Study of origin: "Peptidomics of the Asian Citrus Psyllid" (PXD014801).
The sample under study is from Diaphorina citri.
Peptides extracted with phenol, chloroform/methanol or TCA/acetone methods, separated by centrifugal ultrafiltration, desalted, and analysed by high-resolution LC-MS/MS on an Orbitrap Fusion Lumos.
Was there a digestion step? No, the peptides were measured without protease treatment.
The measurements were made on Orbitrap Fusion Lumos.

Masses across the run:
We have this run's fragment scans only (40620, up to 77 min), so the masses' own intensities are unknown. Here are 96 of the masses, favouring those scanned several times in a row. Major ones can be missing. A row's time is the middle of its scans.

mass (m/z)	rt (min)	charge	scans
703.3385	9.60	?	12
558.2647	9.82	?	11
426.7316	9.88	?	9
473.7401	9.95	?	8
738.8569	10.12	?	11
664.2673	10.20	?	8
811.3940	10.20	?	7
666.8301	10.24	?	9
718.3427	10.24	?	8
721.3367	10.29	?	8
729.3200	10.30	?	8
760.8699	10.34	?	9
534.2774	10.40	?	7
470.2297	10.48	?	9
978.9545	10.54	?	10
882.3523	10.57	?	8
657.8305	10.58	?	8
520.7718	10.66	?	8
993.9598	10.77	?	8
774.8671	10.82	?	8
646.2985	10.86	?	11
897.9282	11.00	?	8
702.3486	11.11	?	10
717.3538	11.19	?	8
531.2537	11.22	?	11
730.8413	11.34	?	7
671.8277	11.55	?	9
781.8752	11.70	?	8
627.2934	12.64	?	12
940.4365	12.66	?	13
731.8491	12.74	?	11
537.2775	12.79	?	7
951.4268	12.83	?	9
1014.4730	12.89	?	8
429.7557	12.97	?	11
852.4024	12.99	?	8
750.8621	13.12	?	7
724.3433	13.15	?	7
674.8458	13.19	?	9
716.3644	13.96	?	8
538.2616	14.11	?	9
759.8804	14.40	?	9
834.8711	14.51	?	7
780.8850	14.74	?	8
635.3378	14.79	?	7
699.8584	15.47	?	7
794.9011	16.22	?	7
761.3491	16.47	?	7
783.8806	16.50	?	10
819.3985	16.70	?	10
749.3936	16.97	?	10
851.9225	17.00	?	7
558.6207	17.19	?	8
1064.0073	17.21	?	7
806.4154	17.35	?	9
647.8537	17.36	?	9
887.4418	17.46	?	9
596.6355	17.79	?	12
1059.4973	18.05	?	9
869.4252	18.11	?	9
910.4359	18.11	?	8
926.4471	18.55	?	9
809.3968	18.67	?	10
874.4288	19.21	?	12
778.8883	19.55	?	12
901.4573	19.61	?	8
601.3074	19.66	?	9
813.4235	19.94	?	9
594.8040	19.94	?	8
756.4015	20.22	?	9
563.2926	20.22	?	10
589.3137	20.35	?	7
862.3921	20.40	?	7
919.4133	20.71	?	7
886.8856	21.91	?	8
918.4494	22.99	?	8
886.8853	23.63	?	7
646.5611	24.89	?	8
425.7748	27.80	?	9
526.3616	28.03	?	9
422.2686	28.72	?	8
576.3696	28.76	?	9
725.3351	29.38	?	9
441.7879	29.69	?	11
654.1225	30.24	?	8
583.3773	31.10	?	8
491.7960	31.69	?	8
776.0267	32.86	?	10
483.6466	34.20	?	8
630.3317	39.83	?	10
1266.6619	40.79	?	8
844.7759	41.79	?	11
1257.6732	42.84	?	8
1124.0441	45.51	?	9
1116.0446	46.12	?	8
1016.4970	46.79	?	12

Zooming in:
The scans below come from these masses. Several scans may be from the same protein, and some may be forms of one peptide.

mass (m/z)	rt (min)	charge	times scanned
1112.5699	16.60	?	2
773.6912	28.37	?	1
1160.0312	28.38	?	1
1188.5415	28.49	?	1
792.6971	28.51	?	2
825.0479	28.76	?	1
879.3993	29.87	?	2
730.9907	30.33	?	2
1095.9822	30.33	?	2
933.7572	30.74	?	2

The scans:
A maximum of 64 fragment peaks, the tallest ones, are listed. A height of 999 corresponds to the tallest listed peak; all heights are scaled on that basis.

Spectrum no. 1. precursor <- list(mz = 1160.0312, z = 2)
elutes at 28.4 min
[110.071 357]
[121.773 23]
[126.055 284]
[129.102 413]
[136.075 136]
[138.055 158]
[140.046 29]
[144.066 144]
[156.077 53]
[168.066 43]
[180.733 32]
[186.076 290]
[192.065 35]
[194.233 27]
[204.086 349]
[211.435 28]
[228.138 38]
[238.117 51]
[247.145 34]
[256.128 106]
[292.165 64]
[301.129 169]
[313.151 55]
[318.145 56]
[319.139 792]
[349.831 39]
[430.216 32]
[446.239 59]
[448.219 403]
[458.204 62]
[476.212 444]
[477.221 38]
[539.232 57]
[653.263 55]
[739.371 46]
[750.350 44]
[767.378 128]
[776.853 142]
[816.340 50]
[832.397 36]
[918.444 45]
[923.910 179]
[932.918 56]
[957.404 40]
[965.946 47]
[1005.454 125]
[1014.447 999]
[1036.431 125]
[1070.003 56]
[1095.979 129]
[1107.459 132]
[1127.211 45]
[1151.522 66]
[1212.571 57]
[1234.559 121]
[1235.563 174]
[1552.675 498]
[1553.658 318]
Assignments:
mz,ion
319.139,y2 +HY
539.232,y4 +GY
653.263,y5 +N
816.340,y6 +Y
1036.431,y8 +GY
1107.459,y9 +A
1235.563,y10 +K
1552.675,y13 +PGY
776.853,y13²⁺
1014.447,y18²⁺
1095.979,y19²⁺ +Y
292.165,b2 +KY
446.239,b4 +PG
767.378,b7 +TGY
301.129,y2-H2O
957.404,y17-NH3²⁺
1005.454,y18-H2O²⁺
750.350,b7-NH3
1151.522,precursor-NH3²⁺
238.117,int PGT-H2O
256.128,int PGT
313.151,int PGTG
318.145,int YPG
476.212,int PGTGY
110.071,imm. H
136.075,imm. Y
Ranking:
* KYPGTGYPGYKAGYYNGYHY (prob. 99%)

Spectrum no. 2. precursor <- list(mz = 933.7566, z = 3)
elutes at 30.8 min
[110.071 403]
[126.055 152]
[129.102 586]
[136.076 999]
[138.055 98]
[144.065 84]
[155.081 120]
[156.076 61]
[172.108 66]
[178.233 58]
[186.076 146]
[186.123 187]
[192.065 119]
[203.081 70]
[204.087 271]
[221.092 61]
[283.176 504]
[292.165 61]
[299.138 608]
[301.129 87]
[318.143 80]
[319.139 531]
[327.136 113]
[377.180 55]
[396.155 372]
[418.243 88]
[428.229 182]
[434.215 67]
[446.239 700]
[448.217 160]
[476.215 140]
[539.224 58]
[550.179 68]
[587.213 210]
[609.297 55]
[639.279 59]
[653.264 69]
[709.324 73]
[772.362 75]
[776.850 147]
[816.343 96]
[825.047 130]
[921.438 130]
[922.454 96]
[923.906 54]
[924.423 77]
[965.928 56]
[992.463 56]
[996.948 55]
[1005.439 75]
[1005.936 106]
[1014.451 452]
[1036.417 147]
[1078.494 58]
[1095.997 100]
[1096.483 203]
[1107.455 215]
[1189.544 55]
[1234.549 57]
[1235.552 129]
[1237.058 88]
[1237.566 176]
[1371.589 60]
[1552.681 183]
Compared with scan 1, this peptide measures about 480.20 Da heavier. The peaks in common include that scan's y6, y8, y9, y10, y13, y13²⁺, y18²⁺ and y19²⁺. Moved by the same mass: scan 1's b2 to 772.362 (b6 here).
Assignments:
mz,ion
319.139,y2 +HY
539.224,y4 +GY
653.264,y5 +N
816.343,y6 +Y
1036.417,y8 +GY
1107.455,y9 +A
1235.552,y10 +K
1552.681,y13 +PGY
776.850,y13²⁺
965.928,y17²⁺
1014.451,y18²⁺ +P
1095.997,y19²⁺ +Y
1237.058,y22²⁺ +PGK
825.047,y22³⁺
327.136,b2 +YY
609.297,b5 +PGK
772.362,b6 +Y
992.463,b18²⁺
301.129,y2-H2O
1005.439,y18-H2O²⁺
1005.936,y18-NH3²⁺
299.138,a2
155.081,int PG
186.123,int GK
221.092,int GY
283.176,int PGK
292.165,int KY
318.143,int YPG
446.239,int YPGK
476.215,int PGTGY
110.071,imm. H
136.076,imm. Y
1237.566,y22²⁺ iso1
Ranking:
* YYPGKYPGTGYPGYKAGYYNGYHY (prob. 99%)

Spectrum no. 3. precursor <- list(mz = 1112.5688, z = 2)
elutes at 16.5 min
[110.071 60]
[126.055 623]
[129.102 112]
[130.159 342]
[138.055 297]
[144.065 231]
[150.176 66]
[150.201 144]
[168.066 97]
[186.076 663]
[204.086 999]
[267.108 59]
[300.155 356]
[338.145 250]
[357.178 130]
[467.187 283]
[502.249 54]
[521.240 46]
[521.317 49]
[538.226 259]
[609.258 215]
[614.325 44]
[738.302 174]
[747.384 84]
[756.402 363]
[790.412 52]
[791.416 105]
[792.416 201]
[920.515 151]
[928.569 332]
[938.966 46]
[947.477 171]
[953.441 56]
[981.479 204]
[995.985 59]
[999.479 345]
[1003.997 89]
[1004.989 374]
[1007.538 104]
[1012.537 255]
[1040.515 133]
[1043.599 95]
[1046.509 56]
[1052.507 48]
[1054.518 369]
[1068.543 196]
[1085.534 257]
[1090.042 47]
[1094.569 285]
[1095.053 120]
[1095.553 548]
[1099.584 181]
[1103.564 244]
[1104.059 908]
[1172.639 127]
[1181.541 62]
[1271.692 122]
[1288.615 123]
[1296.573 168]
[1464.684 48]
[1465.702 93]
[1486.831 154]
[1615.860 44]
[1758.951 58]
Assignments:
mz,ion
928.569,y8
1043.599,y9 +D
1172.639,y10 +E
1271.692,y11 +V
1486.831,y13 +SK
1615.860,y14 +E
1012.537,y18²⁺
338.145,b3 +AEH
467.187,b4 +E
538.226,b5 +A
609.258,b6 +A
738.302,b7 +E
953.441,b9 +SK
1052.507,b10 +V
1181.541,b11 +E
1296.573,b12 +D
947.477,b17²⁺
1004.989,b18²⁺ +D
1054.518,b19²⁺ +V
1003.997,y18-NH3²⁺
1068.543,y19-NH3²⁺
938.966,b17-NH3²⁺
995.985,b18-H2O²⁺
1103.564,precursor-H2O²⁺
1104.059,precursor-NH3²⁺
110.071,imm. H
Ranking:
* AEHEAAESKVEDNRAKKDVV-(amid) (prob. 99%)

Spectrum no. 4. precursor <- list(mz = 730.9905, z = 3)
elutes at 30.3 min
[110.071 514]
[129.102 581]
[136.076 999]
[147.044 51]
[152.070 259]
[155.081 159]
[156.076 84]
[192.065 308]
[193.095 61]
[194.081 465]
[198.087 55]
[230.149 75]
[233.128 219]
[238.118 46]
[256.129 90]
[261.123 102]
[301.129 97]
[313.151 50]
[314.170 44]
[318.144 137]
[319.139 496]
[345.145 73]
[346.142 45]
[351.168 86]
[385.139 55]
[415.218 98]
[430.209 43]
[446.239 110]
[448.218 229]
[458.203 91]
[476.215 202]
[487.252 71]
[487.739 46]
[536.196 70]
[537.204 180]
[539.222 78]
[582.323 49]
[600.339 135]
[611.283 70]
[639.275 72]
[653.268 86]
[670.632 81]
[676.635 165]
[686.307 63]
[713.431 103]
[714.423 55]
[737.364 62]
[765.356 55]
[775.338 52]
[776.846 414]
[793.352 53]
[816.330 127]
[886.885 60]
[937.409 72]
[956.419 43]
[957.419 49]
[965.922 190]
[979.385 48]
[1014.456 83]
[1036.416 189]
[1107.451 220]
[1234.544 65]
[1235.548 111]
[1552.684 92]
Against scan 1, this peptide measures about 128.10 Da lighter. Recurring here: that scan's y5, y6, y8, y9, y10, y13, y13²⁺ and y18²⁺. Shifted by that mass: scan 1's b4 to 318.144 (b3 here), b7 to 639.275 (b6 here).
Assignments:
mz,ion
319.139,y2 +HY
539.222,y4 +GY
653.268,y5 +N
816.330,y6 +Y
979.385,y7 +Y
1036.416,y8 +G
1107.451,y9 +A
1235.548,y10 +K
1552.684,y13 +PGY
776.846,y13²⁺
886.885,y15²⁺ +GY
937.409,y16²⁺ +T
965.922,y17²⁺ +G
1014.456,y18²⁺ +P
676.635,y18³⁺
261.123,b2 +YP
318.144,b3 +G
476.215,b5 +TG
639.275,b6 +Y
793.352,b8 +PG
956.419,b9 +Y
301.129,y2-H2O
458.203,b5-H2O
775.338,b8-H2O
233.128,a2
448.218,a5
611.283,a6
765.356,a8
155.081,int PG
238.118,int PGT-H2O
256.129,int PGT
313.151,int PGTG
446.239,int PGYK
110.071,imm. H
136.076,imm. Y
957.419,b9 iso1
Ranking:
* YPGTGYPGYKAGYYNGYHY (prob. 99%)

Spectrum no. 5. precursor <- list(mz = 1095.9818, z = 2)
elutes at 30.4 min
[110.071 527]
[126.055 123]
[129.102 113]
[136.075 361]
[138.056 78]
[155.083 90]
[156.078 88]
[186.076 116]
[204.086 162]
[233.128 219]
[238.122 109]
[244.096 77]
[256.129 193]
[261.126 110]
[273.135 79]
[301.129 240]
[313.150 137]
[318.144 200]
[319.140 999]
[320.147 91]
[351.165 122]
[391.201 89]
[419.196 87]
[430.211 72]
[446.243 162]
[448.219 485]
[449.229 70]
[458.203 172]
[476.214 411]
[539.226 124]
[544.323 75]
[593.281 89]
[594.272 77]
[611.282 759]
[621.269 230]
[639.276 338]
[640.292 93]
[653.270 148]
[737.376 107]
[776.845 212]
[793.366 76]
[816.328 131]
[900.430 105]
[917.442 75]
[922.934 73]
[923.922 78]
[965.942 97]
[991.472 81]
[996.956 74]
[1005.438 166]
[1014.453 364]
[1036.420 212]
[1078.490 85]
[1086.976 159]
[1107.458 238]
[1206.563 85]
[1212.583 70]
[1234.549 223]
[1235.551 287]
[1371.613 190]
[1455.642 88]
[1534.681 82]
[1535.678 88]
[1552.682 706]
Same neutral mass as scan 4, in a different charge state and at about the same time. Shared peaks include that scan's y6, y8, y9, y10, y13, y13²⁺, y17²⁺ and y18²⁺.
Assignments:
mz,ion
319.140,y2 +HY
539.226,y4 +GY
653.270,y5 +N
816.328,y6 +Y
1036.420,y8 +GY
1107.458,y9 +A
1235.551,y10 +K
1455.642,y12 +GY
1552.682,y13 +P
776.845,y13²⁺
965.942,y17²⁺
1014.453,y18²⁺ +P
261.126,b2 +YP
318.144,b3 +G
419.196,b4 +T
476.214,b5 +G
639.276,b6 +Y
793.366,b8 +PG
1212.583,b12
1005.438,b18²⁺
301.129,y2-H2O
1535.678,y13-NH3
458.203,b5-H2O
621.269,b6-H2O
233.128,a2
391.201,a4
448.219,a5
611.282,a6
1086.976,precursor-H2O²⁺
155.083,int PG
238.122,int PGT-H2O
256.129,int PGT
313.150,int PGTG
446.243,int PGYK
110.071,imm. H
136.075,imm. Y
Ranking:
* YPGTGYPGYKAGYYNGYHY (prob. 99%)

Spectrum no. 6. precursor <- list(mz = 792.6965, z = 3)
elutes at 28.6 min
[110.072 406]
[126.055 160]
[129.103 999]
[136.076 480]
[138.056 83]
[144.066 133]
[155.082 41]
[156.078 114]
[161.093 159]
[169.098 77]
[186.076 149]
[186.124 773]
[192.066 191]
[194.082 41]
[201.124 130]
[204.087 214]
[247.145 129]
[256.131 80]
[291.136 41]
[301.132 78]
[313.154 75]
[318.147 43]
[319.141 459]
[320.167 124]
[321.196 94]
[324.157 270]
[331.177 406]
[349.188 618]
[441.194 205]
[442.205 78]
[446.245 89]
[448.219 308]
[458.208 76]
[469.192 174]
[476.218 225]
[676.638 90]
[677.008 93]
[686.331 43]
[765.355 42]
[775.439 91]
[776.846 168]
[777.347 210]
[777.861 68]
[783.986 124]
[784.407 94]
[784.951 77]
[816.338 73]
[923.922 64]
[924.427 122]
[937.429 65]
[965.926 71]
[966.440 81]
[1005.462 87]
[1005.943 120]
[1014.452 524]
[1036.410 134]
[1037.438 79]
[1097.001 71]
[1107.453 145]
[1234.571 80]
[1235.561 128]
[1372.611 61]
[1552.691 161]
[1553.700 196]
Against scan 1, the neutral mass is about 57.02 Da heavier. Shared peaks include scan 1's y2, y6, y8, y9, y10, y13, y13²⁺ and y18²⁺. Moved by the same mass: that scan's b2 to 349.188 (b3 here).
Assignments:
mz,ion
319.141,y2 +HY
816.338,y6
1036.410,y8 +GY
1107.453,y9 +A
1235.561,y10 +K
1552.691,y13 +PGY
776.846,y13²⁺
965.926,y17²⁺
1014.452,y18²⁺ +P
676.638,y18³⁺
186.124,b2 +GK
349.188,b3 +Y
446.245,b4 +P
301.132,y2-H2O
1005.943,y18-NH3²⁺
169.098,b2-NH3
331.177,b3-H2O
321.196,a3
155.082,int PG
256.131,int PGT
313.154,int PGTG
318.147,int YPG
476.218,int PGTGY
110.072,imm. H
136.076,imm. Y
777.347,y13²⁺ iso1
1553.700,y13 iso1
Ranking:
* GKYPGTGYPGYKAGYYNGYHY (prob. 99%)

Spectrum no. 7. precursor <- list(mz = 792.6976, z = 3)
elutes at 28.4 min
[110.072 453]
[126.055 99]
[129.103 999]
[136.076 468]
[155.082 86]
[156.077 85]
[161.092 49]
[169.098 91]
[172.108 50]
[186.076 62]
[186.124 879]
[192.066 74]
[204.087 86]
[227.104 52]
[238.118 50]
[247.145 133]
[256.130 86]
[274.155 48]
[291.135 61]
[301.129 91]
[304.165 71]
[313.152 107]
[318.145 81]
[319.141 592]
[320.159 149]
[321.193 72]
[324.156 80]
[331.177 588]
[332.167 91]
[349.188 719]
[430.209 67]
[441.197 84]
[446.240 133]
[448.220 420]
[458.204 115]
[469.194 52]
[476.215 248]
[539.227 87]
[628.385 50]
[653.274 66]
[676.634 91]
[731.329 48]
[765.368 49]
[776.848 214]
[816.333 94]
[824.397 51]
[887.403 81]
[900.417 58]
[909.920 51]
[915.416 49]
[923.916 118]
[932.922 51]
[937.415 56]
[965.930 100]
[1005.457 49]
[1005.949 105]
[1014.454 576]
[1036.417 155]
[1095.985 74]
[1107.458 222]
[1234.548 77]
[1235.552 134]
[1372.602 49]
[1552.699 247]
The same precursor as scan 6 and at about the same time. The peaks in common include that scan's y8, y9, y10, y13, y13²⁺, y17²⁺, y18²⁺ and y18³⁺.
Assignments:
mz,ion
319.141,y2 +HY
539.227,y4 +GY
653.274,y5 +N
816.333,y6 +Y
1036.417,y8 +GY
1107.458,y9 +A
1235.552,y10 +K
1552.699,y13 +PGY
776.848,y13²⁺
937.415,y16²⁺ +TGY
965.930,y17²⁺ +G
1014.454,y18²⁺ +P
676.634,y18³⁺
1095.985,y19²⁺ +Y
186.124,b2 +GK
349.188,b3 +Y
446.240,b4 +P
824.397,b8
301.129,y2-H2O
1005.949,y18-NH3²⁺
169.098,b2-NH3
331.177,b3-H2O
321.193,a3
155.082,int PG
238.118,int PGT-H2O
256.130,int PGT
313.152,int PGTG
318.145,int YPG
476.215,int PGTGY
110.072,imm. H
136.076,imm. Y
Ranking:
* GKYPGTGYPGYKAGYYNGYHY (prob. 99%)

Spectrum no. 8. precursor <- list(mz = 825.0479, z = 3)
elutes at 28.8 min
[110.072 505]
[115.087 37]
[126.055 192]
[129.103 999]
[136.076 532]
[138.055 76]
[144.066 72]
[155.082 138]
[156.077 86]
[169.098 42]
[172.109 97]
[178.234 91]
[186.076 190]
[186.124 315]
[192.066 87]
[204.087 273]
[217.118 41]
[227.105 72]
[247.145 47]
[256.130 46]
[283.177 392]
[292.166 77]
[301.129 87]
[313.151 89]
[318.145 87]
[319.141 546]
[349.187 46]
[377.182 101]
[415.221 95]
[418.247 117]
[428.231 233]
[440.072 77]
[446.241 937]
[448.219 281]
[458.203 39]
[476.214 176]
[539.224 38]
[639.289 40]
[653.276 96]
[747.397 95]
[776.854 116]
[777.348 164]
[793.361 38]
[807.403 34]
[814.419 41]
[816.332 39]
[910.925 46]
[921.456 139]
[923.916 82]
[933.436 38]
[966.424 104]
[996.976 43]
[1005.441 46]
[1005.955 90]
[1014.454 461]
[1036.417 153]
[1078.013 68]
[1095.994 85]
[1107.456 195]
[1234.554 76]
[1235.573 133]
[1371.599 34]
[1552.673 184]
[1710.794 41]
Against scan 7, the neutral mass is about 97.05 Da heavier. The peaks in common include that scan's y6, y8, y9, y10, y13, y13²⁺, y18²⁺ and y19²⁺. Moved by the same mass: that scan's b2 to 283.177 (b3 here), b3 to 446.241 (b4 here), b8 to 921.456 (b9 here).
Assignments:
mz,ion
319.141,y2 +HY
539.224,y4 +GY
653.276,y5 +N
816.332,y6 +Y
1036.417,y8 +GY
1107.456,y9 +A
1235.573,y10 +K
1552.673,y13 +PGY
776.854,y13²⁺
1014.454,y18²⁺
1095.994,y19²⁺ +Y
155.082,b2 +PG
283.177,b3 +K
446.241,b4 +Y
921.456,b9
910.925,b17²⁺
1078.013,b20²⁺ +NGY
301.129,y2-H2O
1005.441,y18-H2O²⁺
1005.955,y18-NH3²⁺
428.231,b4-H2O
418.247,a4
186.124,int GK
256.130,int PGT
292.166,int KY
313.151,int PGTG
318.145,int YPG
349.187,int GKY
476.214,int PGTGY
110.072,imm. H
136.076,imm. Y
Ranking:
* PGKYPGTGYPGYKAGYYNGYHY (prob. 99%)

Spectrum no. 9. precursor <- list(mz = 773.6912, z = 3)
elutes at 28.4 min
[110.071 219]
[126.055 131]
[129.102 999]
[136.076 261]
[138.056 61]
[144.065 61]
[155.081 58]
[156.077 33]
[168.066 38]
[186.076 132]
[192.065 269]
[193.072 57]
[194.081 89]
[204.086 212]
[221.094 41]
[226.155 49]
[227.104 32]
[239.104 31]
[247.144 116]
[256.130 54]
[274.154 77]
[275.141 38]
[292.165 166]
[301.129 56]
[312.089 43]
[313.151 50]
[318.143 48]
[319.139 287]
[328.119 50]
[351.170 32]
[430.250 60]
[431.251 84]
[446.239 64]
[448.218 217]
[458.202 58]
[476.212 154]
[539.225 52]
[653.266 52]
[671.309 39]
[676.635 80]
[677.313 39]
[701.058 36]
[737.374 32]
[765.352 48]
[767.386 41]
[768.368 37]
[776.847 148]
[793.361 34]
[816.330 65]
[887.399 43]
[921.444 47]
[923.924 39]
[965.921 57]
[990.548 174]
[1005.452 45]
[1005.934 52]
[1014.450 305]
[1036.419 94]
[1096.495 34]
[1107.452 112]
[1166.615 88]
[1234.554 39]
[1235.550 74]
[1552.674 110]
The same neutral mass as scan 1, in a different charge state and at about the same time. Recurring here: that scan's y5, y6, y8, y9, y10, y13, y13²⁺ and y18²⁺.
Assignments:
mz,ion
319.139,y2 +HY
539.225,y4 +GY
653.266,y5 +N
816.330,y6 +Y
1036.419,y8 +GY
1107.452,y9 +A
1235.550,y10 +K
1552.674,y13 +PGY
776.847,y13²⁺
965.921,y17²⁺
1014.450,y18²⁺ +P
676.635,y18³⁺
292.165,b2 +KY
446.239,b4 +PG
921.444,b9
301.129,y2-H2O
1005.452,y18-H2O²⁺
1005.934,y18-NH3²⁺
274.154,b2-H2O
275.141,b2-NH3
256.130,int PGT
313.151,int PGTG
318.143,int YPG
476.212,int PGTGY
110.071,imm. H
136.076,imm. Y
Ranking:
* KYPGTGYPGYKAGYYNGYHY (prob. 99%)

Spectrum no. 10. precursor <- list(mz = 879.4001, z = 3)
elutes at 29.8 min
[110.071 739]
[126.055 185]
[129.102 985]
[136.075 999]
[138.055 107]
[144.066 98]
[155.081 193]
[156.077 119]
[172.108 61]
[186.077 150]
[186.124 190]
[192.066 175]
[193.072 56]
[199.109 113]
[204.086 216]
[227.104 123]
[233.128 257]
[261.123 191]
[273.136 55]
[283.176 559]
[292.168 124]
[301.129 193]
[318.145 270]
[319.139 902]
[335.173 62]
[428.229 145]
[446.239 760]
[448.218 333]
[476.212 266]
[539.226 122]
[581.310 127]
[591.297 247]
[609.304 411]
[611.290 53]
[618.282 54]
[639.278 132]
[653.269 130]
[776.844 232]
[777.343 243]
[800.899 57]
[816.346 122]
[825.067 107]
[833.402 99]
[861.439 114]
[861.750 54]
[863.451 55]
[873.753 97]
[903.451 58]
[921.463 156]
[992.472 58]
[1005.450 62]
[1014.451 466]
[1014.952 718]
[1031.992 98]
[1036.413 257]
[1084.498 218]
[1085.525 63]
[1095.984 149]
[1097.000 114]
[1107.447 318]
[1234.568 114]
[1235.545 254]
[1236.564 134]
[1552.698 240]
Against scan 8, this peptide measures about 163.06 Da heavier. Recurring here: that scan's y6, y8, y9, y10, y13, y13²⁺, y18²⁺ and y19²⁺. Moved by the same mass, divided by the ion's charge: scan 8's b2 to 318.145 (b3 here), b3 to 446.239 (b4 here), b4 to 609.304 (b5 here), b9 to 1084.498 (b10 here), b17²⁺ to 992.472 (b18²⁺ here).
Assignments:
mz,ion
319.139,y2 +HY
539.226,y4 +GY
653.269,y5 +N
816.346,y6 +Y
1036.413,y8 +GY
1107.447,y9 +A
1235.545,y10 +K
618.282,y10²⁺
1552.698,y13 +PGY
776.844,y13²⁺
1014.451,y18²⁺
1095.984,y19²⁺ +Y
261.123,b2 +YP
318.145,b3 +G
446.239,b4 +K
609.304,b5 +Y
921.463,b9
1084.498,b10 +Y
800.899,b15²⁺
992.472,b18²⁺ +GYY
301.129,y2-H2O
1005.450,y18-H2O²⁺
428.229,b4-H2O
591.297,b5-H2O
903.451,b9-H2O
611.290,b12-NH3²⁺
233.128,a2
581.310,a5
155.081,int PG
186.124,int GK
283.176,int PGK
292.168,int KY
476.212,int PGTGY
110.071,imm. H
136.075,imm. Y
777.343,y13²⁺ iso1
1014.952,y18²⁺ iso1
Ranking:
* YPGKYPGTGYPGYKAGYYNGYHY (prob. 99%)

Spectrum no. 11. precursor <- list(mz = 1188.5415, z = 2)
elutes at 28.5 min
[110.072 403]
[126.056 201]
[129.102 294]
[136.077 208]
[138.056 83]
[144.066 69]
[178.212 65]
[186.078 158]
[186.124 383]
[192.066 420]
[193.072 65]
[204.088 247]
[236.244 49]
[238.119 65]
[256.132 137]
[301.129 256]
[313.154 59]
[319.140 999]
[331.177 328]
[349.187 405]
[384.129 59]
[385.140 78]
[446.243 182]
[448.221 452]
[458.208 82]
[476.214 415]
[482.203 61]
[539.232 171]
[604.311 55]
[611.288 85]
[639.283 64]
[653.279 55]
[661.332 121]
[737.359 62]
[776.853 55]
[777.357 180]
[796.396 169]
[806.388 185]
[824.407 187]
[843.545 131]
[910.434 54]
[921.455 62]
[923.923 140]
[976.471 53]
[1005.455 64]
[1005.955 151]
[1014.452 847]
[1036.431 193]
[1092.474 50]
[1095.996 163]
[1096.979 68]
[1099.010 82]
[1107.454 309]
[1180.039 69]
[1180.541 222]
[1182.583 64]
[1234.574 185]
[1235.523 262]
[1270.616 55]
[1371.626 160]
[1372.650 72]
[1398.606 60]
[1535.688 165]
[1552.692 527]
The same neutral mass as scan 6, in a different charge state and at about the same time. Recurring here: scan 6's b3, b4, y2, y8, y9, y13, y13²⁺ and y18²⁺.
Assignments:
mz,ion
319.140,y2 +HY
482.203,y3 +Y
539.232,y4 +G
653.279,y5 +N
1036.431,y8 +GYY
1107.454,y9 +A
1235.523,y10 +K
1398.606,y11 +Y
1552.692,y13 +PG
776.853,y13²⁺
1014.452,y18²⁺
1095.996,y19²⁺ +Y
186.124,b2 +GK
349.187,b3 +Y
446.243,b4 +P
604.311,b6 +GT
661.332,b7 +G
824.407,b8 +Y
921.455,b9 +P
301.129,y2-H2O
1535.688,y13-NH3
1005.455,y18-H2O²⁺
1005.955,y18-NH3²⁺
331.177,b3-H2O
806.388,b8-H2O
910.434,b17-H2O²⁺
796.396,a8
1180.039,precursor-NH3²⁺
238.119,int PGT-H2O
256.132,int PGT
313.154,int PGTG
476.214,int PGTGY
110.072,imm. H
136.077,imm. Y
Ranking:
* GKYPGTGYPGYKAGYYNGYHY (prob. 99%)

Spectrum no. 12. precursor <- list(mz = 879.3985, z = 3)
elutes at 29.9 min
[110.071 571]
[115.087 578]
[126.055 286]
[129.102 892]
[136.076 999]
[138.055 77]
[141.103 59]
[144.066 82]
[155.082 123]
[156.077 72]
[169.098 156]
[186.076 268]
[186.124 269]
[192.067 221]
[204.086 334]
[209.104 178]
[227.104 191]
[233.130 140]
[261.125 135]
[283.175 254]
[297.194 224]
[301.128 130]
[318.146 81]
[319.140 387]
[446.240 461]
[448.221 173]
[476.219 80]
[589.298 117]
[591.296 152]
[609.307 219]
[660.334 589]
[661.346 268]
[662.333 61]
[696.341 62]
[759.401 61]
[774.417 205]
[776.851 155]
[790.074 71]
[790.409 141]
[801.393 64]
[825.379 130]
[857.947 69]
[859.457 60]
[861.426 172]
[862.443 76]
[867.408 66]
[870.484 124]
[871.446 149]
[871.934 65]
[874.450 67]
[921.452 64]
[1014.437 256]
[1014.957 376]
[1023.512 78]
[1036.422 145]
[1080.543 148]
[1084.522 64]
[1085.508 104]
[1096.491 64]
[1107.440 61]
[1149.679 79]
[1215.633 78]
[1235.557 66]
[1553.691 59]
Same precursor as scan 10 and at about the same time. Recurring here: scan 10's b4, b5, b9, b10, y2, y8, y10 and y13²⁺.
Assignments:
mz,ion
319.140,y2 +HY
1036.422,y8
1235.557,y10 +KA
776.851,y13²⁺ +PGY
261.125,b2 +YP
318.146,b3 +G
446.240,b4 +K
609.307,b5 +Y
921.452,b9
1084.522,b10 +Y
301.128,y2-H2O
233.130,a2
476.219,int PGTGY
110.071,imm. H
136.076,imm. Y
Ranking:
* YPGKYPGTGYPGYKAGYYNGYHY (prob. 99%)

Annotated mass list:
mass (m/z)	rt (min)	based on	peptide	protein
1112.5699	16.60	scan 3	AEHEAAESKVEDNRAKKDVV-(amid)	Prisilkin-39-like (A0A1S3DIT0)
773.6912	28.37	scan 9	KYPGTGYPGYKAGYYNGYHY	Prisilkin-39-like (A0A1S3DIT0)
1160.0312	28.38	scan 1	KYPGTGYPGYKAGYYNGYHY	Prisilkin-39-like (A0A1S3DIT0)
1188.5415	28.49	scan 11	GKYPGTGYPGYKAGYYNGYHY	Prisilkin-39-like (A0A1S3DIT0)
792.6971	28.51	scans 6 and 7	GKYPGTGYPGYKAGYYNGYHY	Prisilkin-39-like (A0A1S3DIT0)
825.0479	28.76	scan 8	PGKYPGTGYPGYKAGYYNGYHY	Prisilkin-39-like (A0A1S3DIT0)
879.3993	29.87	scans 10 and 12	YPGKYPGTGYPGYKAGYYNGYHY	Prisilkin-39-like (A0A1S3DIT0)
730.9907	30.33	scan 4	YPGTGYPGYKAGYYNGYHY	Prisilkin-39-like (A0A1S3DIT0)
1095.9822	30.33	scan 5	YPGTGYPGYKAGYYNGYHY	Prisilkin-39-like (A0A1S3DIT0)
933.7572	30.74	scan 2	YYPGKYPGTGYPGYKAGYYNGYHY	Prisilkin-39-like (A0A1S3DIT0)

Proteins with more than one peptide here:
- Scans 1, 2, 3, 4, 5, 6, 7, 8, 9, 10, 11 and 12: 7 peptides of Prisilkin-39-like (LOC103518540, A0A1S3DIT0). These scans cover residues 30-49 and 144-167 of its 167 residues.